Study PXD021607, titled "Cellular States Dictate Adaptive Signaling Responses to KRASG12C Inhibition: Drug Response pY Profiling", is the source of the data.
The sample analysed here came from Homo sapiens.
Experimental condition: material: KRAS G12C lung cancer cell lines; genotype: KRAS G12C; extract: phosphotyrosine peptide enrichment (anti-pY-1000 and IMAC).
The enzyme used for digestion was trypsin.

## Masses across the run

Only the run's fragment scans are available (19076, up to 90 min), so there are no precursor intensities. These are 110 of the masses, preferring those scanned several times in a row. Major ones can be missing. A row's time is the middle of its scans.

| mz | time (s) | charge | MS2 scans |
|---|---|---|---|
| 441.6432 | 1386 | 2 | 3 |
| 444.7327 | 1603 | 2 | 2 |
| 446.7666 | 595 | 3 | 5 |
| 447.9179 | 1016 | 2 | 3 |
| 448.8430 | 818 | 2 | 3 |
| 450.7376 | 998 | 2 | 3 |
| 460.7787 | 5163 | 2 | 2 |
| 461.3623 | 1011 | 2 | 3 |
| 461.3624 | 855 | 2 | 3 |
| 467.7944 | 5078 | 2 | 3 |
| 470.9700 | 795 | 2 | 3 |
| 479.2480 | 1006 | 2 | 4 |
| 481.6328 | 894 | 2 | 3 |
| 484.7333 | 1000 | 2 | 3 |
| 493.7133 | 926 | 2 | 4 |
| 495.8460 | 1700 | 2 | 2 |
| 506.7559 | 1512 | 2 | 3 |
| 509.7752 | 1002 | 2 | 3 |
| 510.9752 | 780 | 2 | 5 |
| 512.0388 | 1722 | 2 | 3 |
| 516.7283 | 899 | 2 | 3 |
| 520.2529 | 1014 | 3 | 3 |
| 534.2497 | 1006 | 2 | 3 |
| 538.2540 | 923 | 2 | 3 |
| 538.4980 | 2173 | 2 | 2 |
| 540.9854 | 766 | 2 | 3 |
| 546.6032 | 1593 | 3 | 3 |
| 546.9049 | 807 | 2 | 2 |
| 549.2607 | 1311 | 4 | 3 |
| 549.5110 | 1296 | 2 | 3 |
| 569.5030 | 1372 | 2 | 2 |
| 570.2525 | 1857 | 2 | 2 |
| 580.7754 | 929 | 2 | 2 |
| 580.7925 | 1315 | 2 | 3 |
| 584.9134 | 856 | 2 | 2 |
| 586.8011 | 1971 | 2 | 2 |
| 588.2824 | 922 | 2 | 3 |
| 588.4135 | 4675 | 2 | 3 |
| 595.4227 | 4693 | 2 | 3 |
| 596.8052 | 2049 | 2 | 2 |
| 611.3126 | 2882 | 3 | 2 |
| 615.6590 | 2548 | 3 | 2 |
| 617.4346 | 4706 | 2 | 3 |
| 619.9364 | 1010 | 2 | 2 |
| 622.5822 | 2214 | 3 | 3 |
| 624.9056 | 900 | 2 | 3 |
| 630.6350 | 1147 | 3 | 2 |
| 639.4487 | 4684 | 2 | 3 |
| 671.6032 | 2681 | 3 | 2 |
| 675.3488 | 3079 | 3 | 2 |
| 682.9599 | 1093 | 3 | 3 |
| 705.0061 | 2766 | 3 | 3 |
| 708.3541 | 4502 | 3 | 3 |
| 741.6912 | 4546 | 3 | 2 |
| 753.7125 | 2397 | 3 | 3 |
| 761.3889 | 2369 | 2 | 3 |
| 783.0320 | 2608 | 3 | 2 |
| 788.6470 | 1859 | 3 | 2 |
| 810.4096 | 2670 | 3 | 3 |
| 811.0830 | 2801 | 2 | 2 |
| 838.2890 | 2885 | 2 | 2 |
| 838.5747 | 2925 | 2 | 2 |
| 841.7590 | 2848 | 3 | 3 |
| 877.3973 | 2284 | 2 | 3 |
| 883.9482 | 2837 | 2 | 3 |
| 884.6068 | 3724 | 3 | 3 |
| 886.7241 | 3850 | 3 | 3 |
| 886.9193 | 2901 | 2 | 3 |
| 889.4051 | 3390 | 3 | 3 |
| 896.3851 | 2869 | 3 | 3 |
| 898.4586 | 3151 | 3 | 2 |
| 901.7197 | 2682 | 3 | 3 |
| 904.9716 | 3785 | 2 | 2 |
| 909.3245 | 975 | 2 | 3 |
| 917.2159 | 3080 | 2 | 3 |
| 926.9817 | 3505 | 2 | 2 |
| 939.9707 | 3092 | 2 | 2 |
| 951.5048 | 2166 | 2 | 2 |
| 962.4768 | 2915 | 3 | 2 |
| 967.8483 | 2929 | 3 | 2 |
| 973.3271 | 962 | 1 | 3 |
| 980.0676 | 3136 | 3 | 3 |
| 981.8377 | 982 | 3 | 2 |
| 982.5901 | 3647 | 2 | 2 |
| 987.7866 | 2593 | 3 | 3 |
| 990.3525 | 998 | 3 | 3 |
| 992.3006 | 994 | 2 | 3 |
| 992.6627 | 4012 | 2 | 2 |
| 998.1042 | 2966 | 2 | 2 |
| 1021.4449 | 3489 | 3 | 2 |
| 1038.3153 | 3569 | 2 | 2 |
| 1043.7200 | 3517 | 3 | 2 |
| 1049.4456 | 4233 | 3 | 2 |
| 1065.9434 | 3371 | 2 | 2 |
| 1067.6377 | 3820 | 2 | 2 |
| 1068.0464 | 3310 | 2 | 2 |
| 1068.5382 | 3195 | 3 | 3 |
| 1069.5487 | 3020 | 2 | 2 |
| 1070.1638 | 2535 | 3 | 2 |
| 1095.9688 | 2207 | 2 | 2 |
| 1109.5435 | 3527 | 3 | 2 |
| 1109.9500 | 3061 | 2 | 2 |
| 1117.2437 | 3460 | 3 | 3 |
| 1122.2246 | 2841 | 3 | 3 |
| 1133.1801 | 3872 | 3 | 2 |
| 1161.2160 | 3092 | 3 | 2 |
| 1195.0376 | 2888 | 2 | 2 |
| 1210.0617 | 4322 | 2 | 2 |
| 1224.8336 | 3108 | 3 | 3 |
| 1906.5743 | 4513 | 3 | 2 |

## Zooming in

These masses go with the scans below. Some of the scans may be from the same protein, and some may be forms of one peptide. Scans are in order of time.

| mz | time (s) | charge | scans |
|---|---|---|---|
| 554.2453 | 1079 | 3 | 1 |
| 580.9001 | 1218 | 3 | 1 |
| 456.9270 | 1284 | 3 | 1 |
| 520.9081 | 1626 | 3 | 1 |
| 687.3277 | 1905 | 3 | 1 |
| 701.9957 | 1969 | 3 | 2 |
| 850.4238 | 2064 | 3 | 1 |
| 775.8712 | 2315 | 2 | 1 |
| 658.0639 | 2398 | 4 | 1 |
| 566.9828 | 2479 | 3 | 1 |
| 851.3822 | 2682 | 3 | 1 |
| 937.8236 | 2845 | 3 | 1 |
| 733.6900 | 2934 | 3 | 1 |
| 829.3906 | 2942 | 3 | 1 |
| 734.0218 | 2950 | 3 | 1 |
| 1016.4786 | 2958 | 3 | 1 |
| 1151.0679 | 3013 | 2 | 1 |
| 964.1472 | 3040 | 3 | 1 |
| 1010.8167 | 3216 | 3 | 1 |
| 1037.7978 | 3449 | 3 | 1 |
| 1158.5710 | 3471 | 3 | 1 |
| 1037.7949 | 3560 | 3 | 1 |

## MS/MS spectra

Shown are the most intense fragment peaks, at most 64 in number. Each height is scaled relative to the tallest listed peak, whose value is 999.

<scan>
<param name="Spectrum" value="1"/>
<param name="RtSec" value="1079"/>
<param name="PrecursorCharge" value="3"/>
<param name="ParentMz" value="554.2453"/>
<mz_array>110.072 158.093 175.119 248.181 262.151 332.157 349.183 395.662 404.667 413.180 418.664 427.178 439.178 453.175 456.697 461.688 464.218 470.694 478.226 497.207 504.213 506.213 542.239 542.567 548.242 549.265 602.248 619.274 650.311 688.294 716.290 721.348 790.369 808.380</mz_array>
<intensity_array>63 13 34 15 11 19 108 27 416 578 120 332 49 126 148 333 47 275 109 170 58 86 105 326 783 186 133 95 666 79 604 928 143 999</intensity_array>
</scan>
Peak identities: 175.12 -> y1 +R | 262.15 -> y2 +S | 349.18 -> y3 +S | 478.23 -> y4 +E | 549.27 -> y5 +A | 650.31 -> y6 +T | 721.35 -> y7 +A | 808.38 -> y8 +S | 602.25 -> b2 +[TMT6plex]-Y[Phospho]E | 716.29 -> b3 +N | 427.18 -> b4 2+ +H | 470.69 -> b5 2+ +S | 506.21 -> b6 2+ +A | 158.09 -> y1-NH3 | 332.16 -> y3-NH3 | 790.37 -> y8-H2O | 464.22 -> y9-H2O 2+ | 418.66 -> b4-NH3 2+ | 461.69 -> b5-H2O 2+ | 497.21 -> b6-H2O 2+ | 688.29 -> a3 | 548.24 -> parent-H2O 3+ | 110.07 -> H immonium
ID: [TMT6plex]-Y[Phospho]ENHSATAESSR
Confidence: 99%
From: Receptor-type tyrosine-protein phosphatase kappa (PTPRK, Q15262)

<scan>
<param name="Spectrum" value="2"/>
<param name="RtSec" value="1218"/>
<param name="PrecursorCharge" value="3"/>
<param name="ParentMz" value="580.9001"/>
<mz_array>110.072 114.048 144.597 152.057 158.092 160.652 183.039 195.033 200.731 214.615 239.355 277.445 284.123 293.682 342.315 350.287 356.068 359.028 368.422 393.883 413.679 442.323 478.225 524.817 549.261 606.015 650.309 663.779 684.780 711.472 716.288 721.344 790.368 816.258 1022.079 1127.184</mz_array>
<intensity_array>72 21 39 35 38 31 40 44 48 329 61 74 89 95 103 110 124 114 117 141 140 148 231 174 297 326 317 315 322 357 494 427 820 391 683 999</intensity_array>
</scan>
Relative to scan 1, this peptide measures about 79.96 Da heavier. Shared peaks include that scan's b3, y4, y5, y6 and y7.
Peak identities: 478.23 -> y4 | 549.26 -> y5 +A | 650.31 -> y6 +T | 721.34 -> y7 +A | 716.29 -> b3 +[TMT6plex]-Y[Phospho]EN | 158.09 -> y1-NH3 | 790.37 -> y8-H3PO4 | 110.07 -> H immonium
ID: [TMT6plex]-Y[Phospho]ENHS[Phospho]ATAESSR
Confidence: 99%
From: Receptor-type tyrosine-protein phosphatase kappa (PTPRK, Q15262)

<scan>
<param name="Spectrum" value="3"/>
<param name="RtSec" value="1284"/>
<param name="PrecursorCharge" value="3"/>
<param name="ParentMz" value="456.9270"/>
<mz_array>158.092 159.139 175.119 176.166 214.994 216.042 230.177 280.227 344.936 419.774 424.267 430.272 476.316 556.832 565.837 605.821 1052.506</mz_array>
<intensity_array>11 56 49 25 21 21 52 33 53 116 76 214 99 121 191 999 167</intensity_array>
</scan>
Peak identities: none
ID: no peptide assigned

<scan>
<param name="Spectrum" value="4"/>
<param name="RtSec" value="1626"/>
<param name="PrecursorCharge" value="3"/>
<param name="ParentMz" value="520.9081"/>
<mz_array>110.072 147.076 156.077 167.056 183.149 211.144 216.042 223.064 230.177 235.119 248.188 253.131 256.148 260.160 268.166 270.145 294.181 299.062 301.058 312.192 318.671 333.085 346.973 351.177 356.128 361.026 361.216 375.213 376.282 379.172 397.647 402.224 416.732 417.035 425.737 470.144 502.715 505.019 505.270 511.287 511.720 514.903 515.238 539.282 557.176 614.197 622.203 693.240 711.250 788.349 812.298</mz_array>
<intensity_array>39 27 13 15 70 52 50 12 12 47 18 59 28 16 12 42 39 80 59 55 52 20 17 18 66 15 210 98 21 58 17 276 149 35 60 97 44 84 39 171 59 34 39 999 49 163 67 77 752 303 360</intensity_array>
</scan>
Peak identities: 333.09 -> y2 +Y[Phospho]A | 470.14 -> y3 +H | 557.18 -> y4 +S | 614.20 -> y5 +G | 711.25 -> y6 +P | 356.13 -> y6 2+ | 812.30 -> y7 +T | 511.72 -> y9 2+ +PL | 402.22 -> b2 +[TMT6plex]-GD | 539.28 -> b3 +H | 270.15 -> b3 2+ | 318.67 -> b4 2+ +P | 375.21 -> b5 2+ +L | 425.74 -> b6 2+ +T | 693.24 -> y6-H2O | 397.65 -> y7-H2O 2+ | 502.72 -> y9-H2O 2+ | 416.73 -> b6-H2O 2+ | 511.29 -> a3 | 514.90 -> parent-H2O 3+ | 515.24 -> parent-NH3 3+ | 183.15 -> internal-PL-CO | 211.14 -> internal-PL | 235.12 -> internal-HP | 294.18 -> internal-PLT-H2O | 312.19 -> internal-PLT | 379.17 -> internal-PGSH | 622.20 -> internal-PGSHY[Phospho] | 110.07 -> H immonium | 216.04 -> Y(ph) immonium
ID: [TMT6plex]-GDHPLTPGSHY[Phospho]A
Confidence: 99%
From: Calcium release-activated calcium channel protein 1 (ORAI1, Q96D31)

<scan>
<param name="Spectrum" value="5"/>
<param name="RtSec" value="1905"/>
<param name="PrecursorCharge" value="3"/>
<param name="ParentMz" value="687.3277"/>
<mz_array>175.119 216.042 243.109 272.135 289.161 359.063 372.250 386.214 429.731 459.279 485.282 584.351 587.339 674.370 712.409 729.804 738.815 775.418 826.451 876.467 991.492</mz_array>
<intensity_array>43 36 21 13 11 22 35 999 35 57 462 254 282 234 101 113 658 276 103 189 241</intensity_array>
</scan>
Peak identities: 175.12 -> y1 +R | 289.16 -> y2 +N | 386.21 -> y3 +P | 485.28 -> y4 +V | 584.35 -> y5 +V | 712.41 -> y6 +Q | 826.45 -> y7 +N | 372.25 -> b2 +[TMT6plex]-AA | 459.28 -> b3 +S | 587.34 -> b4 +Q | 674.37 -> b5 +S | 775.42 -> b6 +T | 876.47 -> b7 +T | 991.49 -> b8 +D | 272.14 -> y2-NH3 | 243.11 -> internal-NQ | 359.06 -> internal-DY[Phospho] | 216.04 -> Y(ph) immonium
ID: [TMT6plex]-AASQSTTDY[Phospho]NQVVPNR
Confidence: 98%
From: Rho GTPase-activating protein 21 (ARHGAP21, Q5T5U3)

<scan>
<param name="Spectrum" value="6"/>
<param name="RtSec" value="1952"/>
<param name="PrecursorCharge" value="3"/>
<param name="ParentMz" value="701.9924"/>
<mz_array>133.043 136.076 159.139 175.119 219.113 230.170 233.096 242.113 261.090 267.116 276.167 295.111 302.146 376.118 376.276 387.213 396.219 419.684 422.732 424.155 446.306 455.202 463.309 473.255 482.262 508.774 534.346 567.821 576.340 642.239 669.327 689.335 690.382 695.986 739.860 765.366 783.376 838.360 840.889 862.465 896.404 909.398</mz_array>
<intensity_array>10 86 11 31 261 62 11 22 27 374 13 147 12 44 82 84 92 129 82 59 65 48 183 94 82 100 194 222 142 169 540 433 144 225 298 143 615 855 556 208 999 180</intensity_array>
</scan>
Peak identities: 175.12 -> y1 +R | 642.24 -> y4 +SHY[Phospho] | 838.36 -> y6 +PV | 419.68 -> y6 2+ | 909.40 -> y7 +A | 455.20 -> y7 2+ | 576.34 -> b3 +[TMT6plex]-AFQ | 690.38 -> b4 +N | 862.47 -> b6 +TA | 695.99 -> parent-NH3 3+ | 133.04 -> C(cam) immonium | 136.08 -> Y immonium | 230.17 -> tag ion
ID: [TMT6plex]-AFQNTATAC[Carbamidomethyl]APVSHY[Phospho]R isolated at M+1
Confidence: 50%
From: Phosphorylated adapter RNA export protein (PHAX, Q9H814), if the peptide is right

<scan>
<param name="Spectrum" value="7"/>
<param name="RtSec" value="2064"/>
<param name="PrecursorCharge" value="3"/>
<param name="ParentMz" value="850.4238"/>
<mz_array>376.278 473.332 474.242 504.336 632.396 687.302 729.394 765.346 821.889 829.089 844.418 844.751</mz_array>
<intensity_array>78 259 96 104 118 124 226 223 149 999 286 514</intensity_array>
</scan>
Peak identities: 376.28 -> y1 +K[TMT6plex] | 504.34 -> y2 +Q | 632.40 -> y3 +Q | 474.24 -> b2 +[TMT6plex]-ED | 687.30 -> b9 2+ | 765.35 -> b11 2+ +VG | 821.89 -> b12 2+ +L | 829.09 -> parent-CH4SO 3+ | 844.42 -> parent-H2O 3+ | 844.75 -> parent-NH3 3+
ID: [TMT6plex]-EDSARVY[Phospho]ENVGLM[Oxidation]QQQK[TMT6plex]
Confidence: 85%
From: Tyrosine-protein phosphatase non-receptor type 11 (PTPN11, Q06124)

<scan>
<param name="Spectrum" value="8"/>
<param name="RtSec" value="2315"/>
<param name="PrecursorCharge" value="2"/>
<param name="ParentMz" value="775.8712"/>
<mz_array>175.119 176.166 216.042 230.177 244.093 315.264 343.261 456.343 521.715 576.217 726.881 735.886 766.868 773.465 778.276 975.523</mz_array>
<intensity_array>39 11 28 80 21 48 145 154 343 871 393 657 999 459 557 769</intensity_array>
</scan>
Peak identities: 175.12 -> y1 +R | 576.22 -> y4 +GTY[Phospho] | 778.28 -> y6 +SD | 343.26 -> b1 +[TMT6plex]-L | 456.34 -> b2 +I | 773.47 -> b5 +TTD | 975.52 -> b7 +SD | 315.26 -> a1 | 726.88 -> parent-H3PO4 2+ | 766.87 -> parent-H2O 2+ | 216.04 -> Y(ph) immonium
ID: [TMT6plex]-LITTDSDGTY[Phospho]R
Confidence: 98%
From: UPF0606 protein KIAA1549 (KIAA1549, Q9HCM3)

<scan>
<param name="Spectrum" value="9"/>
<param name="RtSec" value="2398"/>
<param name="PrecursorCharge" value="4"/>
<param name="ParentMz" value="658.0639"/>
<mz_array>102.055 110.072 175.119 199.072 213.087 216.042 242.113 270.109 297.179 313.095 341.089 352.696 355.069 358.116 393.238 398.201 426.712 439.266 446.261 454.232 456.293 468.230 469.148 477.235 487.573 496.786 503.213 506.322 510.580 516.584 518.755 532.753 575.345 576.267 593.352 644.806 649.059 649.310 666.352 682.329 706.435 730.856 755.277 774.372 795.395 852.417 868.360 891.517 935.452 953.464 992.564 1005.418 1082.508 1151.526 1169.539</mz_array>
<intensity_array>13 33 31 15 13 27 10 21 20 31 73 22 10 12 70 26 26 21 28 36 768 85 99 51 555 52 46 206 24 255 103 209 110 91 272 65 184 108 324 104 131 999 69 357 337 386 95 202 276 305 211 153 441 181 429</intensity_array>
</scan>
Peak identities: 175.12 -> y1 +R | 456.29 -> y4 +PAI | 593.35 -> y5 +H | 297.18 -> y5 2+ | 706.44 -> y6 +L | 891.52 -> y8 +GQ | 446.26 -> y8 2+ | 992.56 -> y9 +T | 496.79 -> y9 2+ | 682.33 -> y11 2+ +Y[Phospho]Q | 730.86 -> y12 2+ +P | 487.57 -> y12 3+ | 774.37 -> y13 2+ +S | 516.58 -> y13 3+ | 393.24 -> b1 +[TMT6plex]-Y | 506.32 -> b2 +L | 666.35 -> b3 +C[Carbamidomethyl] | 795.40 -> b4 +E | 852.42 -> b5 +G | 953.46 -> b6 +T | 1082.51 -> b7 +E | 1169.54 -> b8 +S | 439.27 -> y4-NH3 | 935.45 -> b6-H2O | 1151.53 -> b8-H2O | 313.10 -> internal-PY[Phospho]-CO | 341.09 -> internal-PY[Phospho] | 469.15 -> internal-PY[Phospho]Q | 755.28 -> internal-PY[Phospho]QTGQ | 102.06 -> E immonium | 110.07 -> H immonium | 216.04 -> Y(ph) immonium
ID: [TMT6plex]-YLC[Carbamidomethyl]EGTESPY[Phospho]QTGQLHPAIR
Confidence: 99%
From: Receptor-type tyrosine-protein phosphatase kappa (PTPRK, Q15262)

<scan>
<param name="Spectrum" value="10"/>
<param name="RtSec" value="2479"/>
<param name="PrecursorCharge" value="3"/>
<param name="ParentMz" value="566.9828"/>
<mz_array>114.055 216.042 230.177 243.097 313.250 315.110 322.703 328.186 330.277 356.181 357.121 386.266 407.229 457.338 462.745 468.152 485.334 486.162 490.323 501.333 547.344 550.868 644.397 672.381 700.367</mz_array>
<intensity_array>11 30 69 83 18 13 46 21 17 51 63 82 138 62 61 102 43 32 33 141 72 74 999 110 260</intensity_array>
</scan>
Peak identities: 490.32 -> y2 +NK[TMT6plex] | 547.34 -> y3 +G | 644.40 -> y4 +P | 322.70 -> y4 2+ | 501.33 -> y5 2+ +K[TMT6plex] | 550.87 -> y6 2+ +V | 672.38 -> y7 2+ +Y[Phospho] | 114.06 -> b1 +[Acetyl]-A | 243.10 -> b2 +E | 356.18 -> b3 +L | 328.19 -> a3 | 357.12 -> internal-LY[Phospho] | 457.34 -> internal-VK[TMT6plex] | 700.37 -> internal-Y[Phospho]VK[TMT6plex] | 216.04 -> Y(ph) immonium
ID: [Acetyl]-AELY[Phospho]VK[TMT6plex]PGNK[TMT6plex]
Confidence: 99%
From: Steroid receptor RNA activator 1 (SRA1, Q9HD15)

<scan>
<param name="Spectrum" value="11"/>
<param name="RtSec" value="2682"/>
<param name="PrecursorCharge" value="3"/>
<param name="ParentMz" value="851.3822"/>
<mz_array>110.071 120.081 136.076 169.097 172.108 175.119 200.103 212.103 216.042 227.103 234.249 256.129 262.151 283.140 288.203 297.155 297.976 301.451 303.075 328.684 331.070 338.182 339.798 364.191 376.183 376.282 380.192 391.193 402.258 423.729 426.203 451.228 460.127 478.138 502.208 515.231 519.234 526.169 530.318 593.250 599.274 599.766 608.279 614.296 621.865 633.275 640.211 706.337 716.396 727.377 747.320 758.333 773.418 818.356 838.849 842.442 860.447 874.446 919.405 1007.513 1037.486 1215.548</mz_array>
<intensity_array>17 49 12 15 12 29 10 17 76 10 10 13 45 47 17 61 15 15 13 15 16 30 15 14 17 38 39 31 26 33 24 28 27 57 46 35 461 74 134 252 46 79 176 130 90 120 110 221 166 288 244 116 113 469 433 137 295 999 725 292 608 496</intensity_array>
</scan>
Peak identities: 175.12 -> y1 +R | 262.15 -> y2 +S | 519.23 -> y4 +PC[Carbamidomethyl] | 633.28 -> y5 +N | 747.32 -> y6 +N | 818.36 -> y7 +A | 919.41 -> y8 +T | 1215.55 -> y11 +PAQ | 608.28 -> y11 2+ | 402.26 -> b2 +[TMT6plex]-AT | 530.32 -> b3 +Q | 716.40 -> b4 +W | 773.42 -> b5 +G | 860.45 -> b6 +S | 1007.51 -> b7 +F | 502.21 -> y4-NH3 | 515.23 -> y9-H2O 2+ | 599.27 -> y11-H2O 2+ | 599.77 -> y11-NH3 2+ | 842.44 -> b6-H2O | 169.10 -> internal-PA | 172.11 -> internal-AQ-CO | 200.10 -> internal-AQ | 212.10 -> internal-NP | 297.16 -> internal-PAQ | 303.08 -> internal-YS[Phospho]-CO | 331.07 -> internal-YS[Phospho] | 460.13 -> internal-FYS[Phospho]-H2O | 478.14 -> internal-FYS[Phospho] | 120.08 -> F immonium | 136.08 -> Y immonium
ID: [TMT6plex]-ATQWGSFYS[Phospho]PAQTANNPC[Carbamidomethyl]SR
Confidence: 75%
Not ruled out: [TMT6plex]-ATQWGSFY[Phospho]SPAQTANNPC[Carbamidomethyl]SR, probability 25%
From: UPF0606 protein KIAA1549 (KIAA1549, Q9HCM3)

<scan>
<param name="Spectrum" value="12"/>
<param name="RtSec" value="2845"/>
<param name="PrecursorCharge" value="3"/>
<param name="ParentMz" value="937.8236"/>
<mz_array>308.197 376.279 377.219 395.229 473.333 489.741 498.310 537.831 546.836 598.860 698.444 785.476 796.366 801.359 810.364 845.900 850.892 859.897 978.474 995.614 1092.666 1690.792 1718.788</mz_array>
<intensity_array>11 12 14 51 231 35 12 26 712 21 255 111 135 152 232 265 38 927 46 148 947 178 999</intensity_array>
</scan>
Peak identities: 376.28 -> y1 +K[TMT6plex] | 473.33 -> y2 +P | 698.44 -> y4 +PQ | 785.48 -> y5 +S | 995.61 -> y7 +PL | 498.31 -> y7 2+ | 1092.67 -> y8 +P | 546.84 -> y8 2+ | 978.47 -> b6 | 489.74 -> b6 2+ | 810.36 -> b11 2+ | 1718.79 -> b12 +V | 859.90 -> b12 2+ | 537.83 -> y8-H2O 2+ | 801.36 -> b11-H2O 2+ | 850.89 -> b12-H2O 2+ | 1690.79 -> a12 | 308.20 -> internal-PPL | 395.23 -> internal-PPLS
ID: [TMT6plex]-MESMNRPY[Phospho]TSLVPPLSPQPK[TMT6plex] isolated at M+1
Confidence: 80%
From: Ras-associated and pleckstrin homology domains-containing protein 1 (RAPH1, Q70E73), if the peptide is right

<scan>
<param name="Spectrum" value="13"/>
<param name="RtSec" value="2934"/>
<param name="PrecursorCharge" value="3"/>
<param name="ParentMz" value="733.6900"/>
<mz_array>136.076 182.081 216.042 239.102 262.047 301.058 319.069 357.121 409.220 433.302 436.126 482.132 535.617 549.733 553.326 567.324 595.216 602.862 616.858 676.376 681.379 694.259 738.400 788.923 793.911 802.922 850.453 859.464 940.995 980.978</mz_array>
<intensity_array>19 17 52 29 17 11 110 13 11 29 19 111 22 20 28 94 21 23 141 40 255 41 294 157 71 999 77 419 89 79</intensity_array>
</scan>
Peak identities: 262.05 -> y1 +Y[Phospho] | 319.07 -> y2 +G | 482.13 -> y3 +Y | 595.22 -> y4 +I | 567.32 -> b6 2+ | 616.86 -> b7 2+ +V | 681.38 -> b8 2+ +E | 738.40 -> b9 2+ +N | 802.92 -> b10 2+ +E | 859.46 -> b11 2+ +I | 941.00 -> b12 2+ +Y | 301.06 -> y2-H2O | 793.91 -> b10-H2O 2+ | 850.45 -> b11-H2O 2+ | 136.08 -> Y immonium | 216.04 -> Y(ph) immonium
ID: [TMT6plex]-SK[TMT6plex]ESGWVENEIYGY[Phospho]
Confidence: 80%
Not ruled out: [TMT6plex]-SK[TMT6plex]ESGWVENEIY[Phospho]GY, probability 15%
From: Layilin (LAYN, Q6UX15)

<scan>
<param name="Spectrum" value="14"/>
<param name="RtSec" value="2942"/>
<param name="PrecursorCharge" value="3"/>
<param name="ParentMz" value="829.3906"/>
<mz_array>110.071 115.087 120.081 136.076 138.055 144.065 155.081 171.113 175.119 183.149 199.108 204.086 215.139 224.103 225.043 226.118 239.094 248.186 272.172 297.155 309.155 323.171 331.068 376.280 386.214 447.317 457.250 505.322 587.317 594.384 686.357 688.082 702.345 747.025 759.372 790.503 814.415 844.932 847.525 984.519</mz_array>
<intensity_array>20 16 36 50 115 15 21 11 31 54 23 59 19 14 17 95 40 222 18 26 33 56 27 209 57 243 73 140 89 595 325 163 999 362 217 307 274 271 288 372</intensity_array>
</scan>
Peak identities: 175.12 -> y1 +R | 272.17 -> y2 +P | 386.21 -> y4 +GG | 457.25 -> y5 +A | 686.36 -> y7 +TQ | 814.42 -> y8 +Q | 984.52 -> y10 +GL | 587.32 -> b3 +[TMT6plex]-GWN | 702.35 -> b4 +D | 323.17 -> internal-PPQ | 120.08 -> F immonium | 136.08 -> Y immonium
ID: [TMT6plex]-GWNDPPQFSY[Phospho]GLQTQAGGPR isolated at M+1
Confidence: 75%
Not ruled out: [TMT6plex]-GWNDPPQFS[Phospho]YGLQTQAGGPR isolated at M+1, probability 10%
From: Steroid receptor RNA activator 1 (SRA1, Q9HD15)

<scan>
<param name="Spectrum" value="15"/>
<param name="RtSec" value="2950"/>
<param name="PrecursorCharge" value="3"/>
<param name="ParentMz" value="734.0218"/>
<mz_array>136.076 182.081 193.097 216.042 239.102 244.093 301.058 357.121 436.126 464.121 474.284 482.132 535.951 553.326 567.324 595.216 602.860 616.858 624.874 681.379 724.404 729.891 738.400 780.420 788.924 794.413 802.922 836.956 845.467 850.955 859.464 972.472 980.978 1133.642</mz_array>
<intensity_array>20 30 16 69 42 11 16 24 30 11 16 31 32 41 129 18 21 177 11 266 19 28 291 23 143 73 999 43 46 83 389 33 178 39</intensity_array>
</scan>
Peak identities: 182.08 -> y1 +Y | 239.10 -> y2 +G | 482.13 -> y3 +Y[Phospho] | 595.22 -> y4 +I | 474.28 -> b5 2+ | 1133.64 -> b6 +W | 567.32 -> b6 2+ | 616.86 -> b7 2+ +V | 681.38 -> b8 2+ +E | 738.40 -> b9 2+ +N | 802.92 -> b10 2+ +E | 859.46 -> b11 2+ +I | 980.98 -> b12 2+ +Y[Phospho] | 464.12 -> y3-H2O | 729.89 -> b9-NH3 2+ | 794.41 -> b10-NH3 2+ | 850.96 -> b11-NH3 2+ | 972.47 -> b12-NH3 2+ | 244.09 -> internal-EN | 301.06 -> internal-Y[Phospho]G | 357.12 -> internal-IY[Phospho] | 136.08 -> Y immonium | 216.04 -> Y(ph) immonium
ID: [TMT6plex]-SK[TMT6plex]ESGWVENEIY[Phospho]GY isolated at M+1
Confidence: 99%
From: Layilin (LAYN, Q6UX15)

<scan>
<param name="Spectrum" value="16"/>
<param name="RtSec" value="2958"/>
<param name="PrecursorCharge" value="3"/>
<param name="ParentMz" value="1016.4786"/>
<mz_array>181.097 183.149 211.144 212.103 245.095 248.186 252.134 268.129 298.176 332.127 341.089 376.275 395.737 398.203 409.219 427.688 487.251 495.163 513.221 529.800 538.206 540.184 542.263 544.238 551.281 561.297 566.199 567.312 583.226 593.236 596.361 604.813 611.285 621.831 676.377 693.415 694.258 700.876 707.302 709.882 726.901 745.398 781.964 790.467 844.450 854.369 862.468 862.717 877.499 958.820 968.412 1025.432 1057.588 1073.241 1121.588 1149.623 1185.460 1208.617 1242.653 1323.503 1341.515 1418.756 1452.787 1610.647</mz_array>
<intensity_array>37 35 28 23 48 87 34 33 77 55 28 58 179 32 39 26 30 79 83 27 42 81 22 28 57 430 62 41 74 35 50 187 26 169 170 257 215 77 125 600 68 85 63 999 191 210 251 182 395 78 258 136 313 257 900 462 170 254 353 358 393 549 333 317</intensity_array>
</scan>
Peak identities: 376.28 -> y1 +K[TMT6plex] | 596.36 -> y3 +GY | 693.42 -> y4 +P | 790.47 -> y5 +P | 395.74 -> y5 2+ | 877.50 -> y6 +S | 1121.59 -> y8 +PM[Oxidation] | 561.30 -> y8 2+ | 1208.62 -> y9 +S | 604.81 -> y9 2+ | 1418.76 -> y11 +PL | 709.88 -> y11 2+ | 745.40 -> y12 2+ +A | 844.45 -> y14 2+ +PT | 544.24 -> b2 +[TMT6plex]-Y[Phospho]A | 707.30 -> b3 +Y | 854.37 -> b4 +F | 968.41 -> b5 +N | 1025.43 -> b6 +G | 1185.46 -> b7 +C[Carbamidomethyl] | 1057.59 -> y8-CH4SO | 700.88 -> y11-H2O 2+ | 1341.52 -> b9-H2O | 1610.65 -> b12-H2O | 183.15 -> internal-PL-CO | 211.14 -> internal-PL | 245.10 -> internal-PM[Oxidation] | 252.13 -> internal-PPG | 298.18 -> internal-PLS | 332.13 -> internal-SPM[Oxidation] | 542.26 -> internal-PLSPM[Oxidation] | 567.31 -> internal-PTAPLS
ID: [TMT6plex]-Y[Phospho]AYFNGC[Carbamidomethyl]SSPTAPLSPM[Oxidation]SPPGYK[TMT6plex] isolated at M+1
Confidence: 95%
From: Gap junction alpha-1 protein (GJA1, P17302)

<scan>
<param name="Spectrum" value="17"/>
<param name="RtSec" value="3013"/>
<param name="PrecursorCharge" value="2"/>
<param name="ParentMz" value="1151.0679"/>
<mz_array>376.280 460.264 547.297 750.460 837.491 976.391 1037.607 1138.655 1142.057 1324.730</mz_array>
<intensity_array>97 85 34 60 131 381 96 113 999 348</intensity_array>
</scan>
Peak identities: 376.28 -> y1 +K[TMT6plex] | 750.46 -> y5 | 837.49 -> y6 +S | 1037.61 -> y8 +SL | 1138.66 -> y9 +T | 1324.73 -> y10 +W | 460.26 -> b2 +[TMT6plex]-TE | 547.30 -> b3 +S | 976.39 -> b6 +AY[Phospho]D | 1142.06 -> parent-NH3 2+
ID: [TMT6plex]-TESAY[Phospho]DWTSLSSSSIK[TMT6plex] isolated at M+1
Confidence: 95%
From: Ras-associated and pleckstrin homology domains-containing protein 1 (RAPH1, Q70E73)

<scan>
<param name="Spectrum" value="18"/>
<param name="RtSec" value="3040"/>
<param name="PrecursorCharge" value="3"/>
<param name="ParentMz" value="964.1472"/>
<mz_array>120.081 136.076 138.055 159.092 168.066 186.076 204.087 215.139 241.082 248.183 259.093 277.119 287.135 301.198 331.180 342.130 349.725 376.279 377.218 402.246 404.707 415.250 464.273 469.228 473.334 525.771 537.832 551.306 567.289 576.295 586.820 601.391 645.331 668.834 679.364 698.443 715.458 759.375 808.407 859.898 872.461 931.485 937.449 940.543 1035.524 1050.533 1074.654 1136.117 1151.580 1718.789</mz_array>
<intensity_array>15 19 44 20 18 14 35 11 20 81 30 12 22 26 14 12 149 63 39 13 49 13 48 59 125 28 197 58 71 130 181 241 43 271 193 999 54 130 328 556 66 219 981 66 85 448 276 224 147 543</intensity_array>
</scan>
Peak identities: 376.28 -> y1 +K[TMT6plex] | 473.33 -> y2 +P | 601.39 -> y3 +Q | 301.20 -> y3 2+ | 698.44 -> y4 +P | 349.73 -> y4 2+ | 586.82 -> y8 2+ | 1718.79 -> b12 | 859.90 -> b12 2+ | 1074.65 -> y8-H3PO4 | 537.83 -> y8-H3PO4 2+ | 931.49 -> parent-H3PO4 3+ | 136.08 -> Y immonium
ID: [TMT6plex]-MESMNRPY[Phospho]TSLVPPLS[Phospho]PQPK[TMT6plex]
Confidence: 85%
From: Ras-associated and pleckstrin homology domains-containing protein 1 (RAPH1, Q70E73)

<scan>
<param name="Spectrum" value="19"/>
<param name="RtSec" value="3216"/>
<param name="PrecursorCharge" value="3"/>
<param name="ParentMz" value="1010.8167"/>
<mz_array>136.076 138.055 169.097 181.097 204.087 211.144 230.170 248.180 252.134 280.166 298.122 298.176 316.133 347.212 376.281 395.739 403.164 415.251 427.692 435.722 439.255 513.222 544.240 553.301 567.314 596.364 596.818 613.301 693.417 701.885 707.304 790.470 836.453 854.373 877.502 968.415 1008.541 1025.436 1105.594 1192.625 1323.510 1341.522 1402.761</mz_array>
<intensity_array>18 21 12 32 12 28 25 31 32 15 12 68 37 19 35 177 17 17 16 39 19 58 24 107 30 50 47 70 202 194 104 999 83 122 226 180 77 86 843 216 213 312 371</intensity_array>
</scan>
Peak identities: 376.28 -> y1 +K[TMT6plex] | 596.36 -> y3 +GY | 693.42 -> y4 +P | 347.21 -> y4 2+ | 790.47 -> y5 +P | 395.74 -> y5 2+ | 877.50 -> y6 +S | 439.26 -> y6 2+ | 1008.54 -> y7 +M | 1105.59 -> y8 +P | 553.30 -> y8 2+ | 1192.63 -> y9 +S | 596.82 -> y9 2+ | 1402.76 -> y11 +PL | 701.89 -> y11 2+ | 836.45 -> y14 2+ +PTA | 544.24 -> b2 +[TMT6plex]-Y[Phospho]A | 707.30 -> b3 +Y | 854.37 -> b4 +F | 968.42 -> b5 +N | 1025.44 -> b6 +G | 1341.52 -> b9-H2O | 169.10 -> internal-AP | 211.14 -> internal-PL | 252.13 -> internal-PPG | 280.17 -> internal-PLS-H2O | 298.12 -> internal-SPM-H2O | 298.18 -> internal-PLS | 316.13 -> internal-SPM | 403.16 -> internal-SPMS | 567.31 -> internal-PTAPLS | 613.30 -> internal-PLSPMS | 136.08 -> Y immonium | 230.17 -> tag ion
ID: [TMT6plex]-Y[Phospho]AYFNGC[Carbamidomethyl]SSPTAPLSPMSPPGYK[TMT6plex]
Confidence: 98%
From: Gap junction alpha-1 protein (GJA1, P17302)

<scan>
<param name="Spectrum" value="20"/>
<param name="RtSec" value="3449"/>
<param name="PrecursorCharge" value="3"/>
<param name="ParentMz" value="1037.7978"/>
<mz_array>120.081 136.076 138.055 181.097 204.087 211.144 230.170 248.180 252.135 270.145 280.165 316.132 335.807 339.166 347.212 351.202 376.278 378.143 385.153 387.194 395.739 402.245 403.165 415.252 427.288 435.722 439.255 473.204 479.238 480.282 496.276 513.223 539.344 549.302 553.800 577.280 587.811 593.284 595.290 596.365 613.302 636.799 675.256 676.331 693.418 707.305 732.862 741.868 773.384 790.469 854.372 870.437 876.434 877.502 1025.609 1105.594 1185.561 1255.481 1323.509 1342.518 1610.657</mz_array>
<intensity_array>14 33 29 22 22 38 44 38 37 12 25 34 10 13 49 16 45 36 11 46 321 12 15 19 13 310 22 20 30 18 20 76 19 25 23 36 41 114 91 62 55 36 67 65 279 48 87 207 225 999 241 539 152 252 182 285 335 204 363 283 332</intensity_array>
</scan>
Compared with scan 19, the neutral mass is about 80.94 Da heavier. Recurring here: scan 19's y3, y4, y4 2+, y5, y5 2+, y6, y6 2+ and y8.
Peak identities: 376.28 -> y1 +K[TMT6plex] | 539.34 -> y2 +Y | 596.37 -> y3 +G | 693.42 -> y4 +P | 347.21 -> y4 2+ | 790.47 -> y5 +P | 395.74 -> y5 2+ | 877.50 -> y6 +S | 439.26 -> y6 2+ | 1105.59 -> y8 +PM | 636.80 -> y9 2+ +S[Phospho] | 741.87 -> y11 2+ +PL | 876.43 -> y14 2+ +PTA | 473.20 -> b1 +[TMT6plex]-Y[Phospho] | 707.31 -> b3 +AY | 854.37 -> b4 +F | 587.81 -> y9-H3PO4 2+ | 732.86 -> y11-H2O 2+ | 1255.48 -> b8-H2O | 1342.52 -> b9-H2O | 211.14 -> internal-PL | 252.14 -> internal-PPG | 270.15 -> internal-PTA | 316.13 -> internal-PMS | 339.17 -> internal-SPPG | 378.14 -> internal-PLS[Phospho] | 480.28 -> internal-PTAPL | 120.08 -> F immonium | 136.08 -> Y immonium | 230.17 -> tag ion
ID: [TMT6plex]-Y[Phospho]AYFN[Deamidated]GC[Carbamidomethyl]SSPTAPLS[Phospho]PMSPPGYK[TMT6plex]
Confidence: 65%
Not ruled out: [TMT6plex]-Y[Phospho]AYFNGC[Carbamidomethyl]SSPTAPLS[Phospho]PMSPPGYK[TMT6plex] isolated at M+1, probability 25%
From: Gap junction alpha-1 protein (GJA1, P17302)

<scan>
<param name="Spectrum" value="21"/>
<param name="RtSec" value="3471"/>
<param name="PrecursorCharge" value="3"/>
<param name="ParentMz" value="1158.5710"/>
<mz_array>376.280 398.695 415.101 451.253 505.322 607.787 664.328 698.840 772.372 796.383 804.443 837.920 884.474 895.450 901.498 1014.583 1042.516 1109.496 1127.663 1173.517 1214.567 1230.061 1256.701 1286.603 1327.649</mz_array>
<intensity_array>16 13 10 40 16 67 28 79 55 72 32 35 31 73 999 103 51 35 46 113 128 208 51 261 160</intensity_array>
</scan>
Peak identities: 376.28 -> y1 +K[TMT6plex] | 505.32 -> y2 +E | 804.44 -> y5 +GNQ | 901.50 -> y6 +P | 451.25 -> y6 2+ | 1014.58 -> y7 +L | 1127.66 -> y8 +L | 1256.70 -> y9 +E | 796.38 -> b5 | 398.70 -> b5 2+ | 895.45 -> b6 +V | 1042.52 -> b7 +F | 1214.57 -> b9 +GD | 607.79 -> b9 2+ | 1327.65 -> b10 +I | 664.33 -> b10 2+ | 837.92 -> b13 2+ +SFL | 1173.52 -> b18 2+ | 1230.06 -> b19 2+ +L | 1286.60 -> b20 2+ +L | 884.47 -> y6-NH3 | 698.84 -> b11-H2O 2+ | 772.37 -> b12-H2O 2+ | 415.10 -> internal-GNY[Phospho]
ID: [TMT6plex]-EGQHDVFGDISFLQGNY[Phospho]ELLPGNQEK[TMT6plex] isolated at M+1
Confidence: 60%
Not ruled out: [TMT6plex]-EGQHDVFGDIS[Phospho]FLQGNYELLPGNQEK[TMT6plex] isolated at M+1, probability 40%
From: Cdc42 effector protein 3 (CDC42EP3, Q9UKI2)

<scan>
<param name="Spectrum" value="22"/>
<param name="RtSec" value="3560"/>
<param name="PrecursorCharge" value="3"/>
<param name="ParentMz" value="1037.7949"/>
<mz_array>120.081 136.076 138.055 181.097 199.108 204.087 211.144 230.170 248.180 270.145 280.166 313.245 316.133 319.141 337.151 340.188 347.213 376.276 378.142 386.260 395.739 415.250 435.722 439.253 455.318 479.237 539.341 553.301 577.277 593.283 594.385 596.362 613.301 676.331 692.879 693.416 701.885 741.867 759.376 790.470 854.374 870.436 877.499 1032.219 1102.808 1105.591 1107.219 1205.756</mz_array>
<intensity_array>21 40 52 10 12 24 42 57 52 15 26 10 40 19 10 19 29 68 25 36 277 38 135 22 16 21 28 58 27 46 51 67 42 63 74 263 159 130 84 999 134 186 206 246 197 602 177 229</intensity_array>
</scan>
Peak identities: 376.28 -> y1 +K[TMT6plex] | 539.34 -> y2 +Y | 596.36 -> y3 +G | 693.42 -> y4 +P | 347.21 -> y4 2+ | 790.47 -> y5 +P | 395.74 -> y5 2+ | 877.50 -> y6 +S | 439.25 -> y6 2+ | 1105.59 -> y8 +PM | 553.30 -> y8 2+ | 701.89 -> y11 2+ +PLS | 854.37 -> b4 | 692.88 -> y11-H2O 2+ | 181.10 -> internal-PT-H2O | 199.11 -> internal-PT | 211.14 -> internal-PL | 270.15 -> internal-PTA | 316.13 -> internal-SPM | 613.30 -> internal-PLSPMS | 120.08 -> F immonium | 136.08 -> Y immonium | 230.17 -> tag ion
ID: [TMT6plex]-Y[Phospho]AYFN[Deamidated]GC[Carbamidomethyl]S[Phospho]SPTAPLSPMSPPGYK[TMT6plex]
Confidence: 40%
Not ruled out: [TMT6plex]-Y[Phospho]AYFNGC[Carbamidomethyl]SSPTAPLS[Phospho]PMSPPGYK[TMT6plex] isolated at M+1, probability 15%; [TMT6plex]-YAY[Phospho]FNGC[Carbamidomethyl]SSPTAPLS[Phospho]PMSPPGYK[TMT6plex] isolated at M+1, probability 15%; [TMT6plex]-Y[Phospho]AYFNGC[Carbamidomethyl]SS[Phospho]PTAPLSPMSPPGYK[TMT6plex] isolated at M+1, probability 5%
From: Gap junction alpha-1 protein (GJA1, P17302), if the peptide is right

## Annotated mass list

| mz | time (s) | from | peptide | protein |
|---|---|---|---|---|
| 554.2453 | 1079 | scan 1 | [TMT6plex]-Y[Phospho]ENHSATAESSR | PTPRK |
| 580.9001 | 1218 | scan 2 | [TMT6plex]-Y[Phospho]ENHS[Phospho]ATAESSR | PTPRK |
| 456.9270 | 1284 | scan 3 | unassigned | - |
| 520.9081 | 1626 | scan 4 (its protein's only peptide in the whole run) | [TMT6plex]-GDHPLTPGSHY[Phospho]A | ORAI1 (rests on one peptide) |
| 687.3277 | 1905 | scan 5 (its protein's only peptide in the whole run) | [TMT6plex]-AASQSTTDY[Phospho]NQVVPNR | ARHGAP21 (rests on one peptide) |
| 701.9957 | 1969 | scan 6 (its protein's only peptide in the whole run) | [TMT6plex]-AFQNTATAC[Carbamidomethyl]APVSHY[Phospho]R isolated at M+1 (only a guess) | PHAX, if the peptide is right (rests on one peptide) |
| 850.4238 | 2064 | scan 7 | [TMT6plex]-EDSARVY[Phospho]ENVGLM[Oxidation]QQQK[TMT6plex] | PTPN11 |
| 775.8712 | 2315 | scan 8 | [TMT6plex]-LITTDSDGTY[Phospho]R | KIAA1549 |
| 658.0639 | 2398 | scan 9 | [TMT6plex]-YLC[Carbamidomethyl]EGTESPY[Phospho]QTGQLHPAIR | PTPRK |
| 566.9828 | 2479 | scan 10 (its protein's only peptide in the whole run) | [Acetyl]-AELY[Phospho]VK[TMT6plex]PGNK[TMT6plex] | SRA1 (rests on one peptide) |
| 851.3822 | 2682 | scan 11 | [TMT6plex]-ATQWGSFYS[Phospho]PAQTANNPC[Carbamidomethyl]SR (site uncertain) | KIAA1549 |
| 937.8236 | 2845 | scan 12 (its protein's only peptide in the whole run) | [TMT6plex]-MESMNRPY[Phospho]TSLVPPLSPQPK[TMT6plex] isolated at M+1 (uncertain) | RAPH1, if the peptide is right (rests on one peptide) |
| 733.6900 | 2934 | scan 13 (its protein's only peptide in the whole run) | [TMT6plex]-SK[TMT6plex]ESGWVENEIYGY[Phospho] (site uncertain) | LAYN (rests on one peptide) |
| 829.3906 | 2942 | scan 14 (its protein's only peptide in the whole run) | [TMT6plex]-GWNDPPQFSY[Phospho]GLQTQAGGPR isolated at M+1 (site uncertain) | SRA1 (rests on one peptide) |
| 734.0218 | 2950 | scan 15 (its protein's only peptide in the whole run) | [TMT6plex]-SK[TMT6plex]ESGWVENEIY[Phospho]GY isolated at M+1 | LAYN (rests on one peptide) |
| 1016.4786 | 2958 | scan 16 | [TMT6plex]-Y[Phospho]AYFNGC[Carbamidomethyl]SSPTAPLSPM[Oxidation]SPPGYK[TMT6plex] isolated at M+1 | GJA1 |
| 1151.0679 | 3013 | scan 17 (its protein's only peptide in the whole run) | [TMT6plex]-TESAY[Phospho]DWTSLSSSSIK[TMT6plex] isolated at M+1 | RAPH1 (rests on one peptide) |
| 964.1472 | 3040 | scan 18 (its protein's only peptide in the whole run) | [TMT6plex]-MESMNRPY[Phospho]TSLVPPLS[Phospho]PQPK[TMT6plex] | RAPH1 (rests on one peptide) |
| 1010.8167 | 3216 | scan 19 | [TMT6plex]-Y[Phospho]AYFNGC[Carbamidomethyl]SSPTAPLSPMSPPGYK[TMT6plex] | GJA1 |
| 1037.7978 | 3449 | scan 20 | [TMT6plex]-Y[Phospho]AYFN[Deamidated]GC[Carbamidomethyl]SSPTAPLS[Phospho]PMSPPGYK[TMT6plex] (uncertain) | GJA1 |
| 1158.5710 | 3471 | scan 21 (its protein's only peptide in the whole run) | [TMT6plex]-EGQHDVFGDISFLQGNY[Phospho]ELLPGNQEK[TMT6plex] isolated at M+1 (site uncertain) | CDC42EP3 (rests on one peptide) |
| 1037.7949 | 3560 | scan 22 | [TMT6plex]-Y[Phospho]AYFN[Deamidated]GC[Carbamidomethyl]S[Phospho]SPTAPLSPMSPPGYK[TMT6plex] (only a guess) | GJA1, if the peptide is right |

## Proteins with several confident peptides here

- Scans 1, 2 and 9: 2 peptides of Receptor-type tyrosine-protein phosphatase kappa (PTPRK, Q15262). These scans cover residues 831-842 and 849-868 of its 1439 residues.
- Scans 8 and 11: 2 peptides of UPF0606 protein KIAA1549 (KIAA1549, Q9HCM3). These scans cover residues 1619-1629 and 1731-1750 of its 1950 residues.
- Scans 10 and 14: 2 peptides of Steroid receptor RNA activator 1 (SRA1, Q9HD15). These scans cover residues 2-11 and 14-33 of its 224 residues.
- Scans 17 and 18: 2 peptides of Ras-associated and pleckstrin homology domains-containing protein 1 (RAPH1, Q70E73). These scans cover residues 520-535 and 595-614 of its 1250 residues. Scan 12 may belong here too.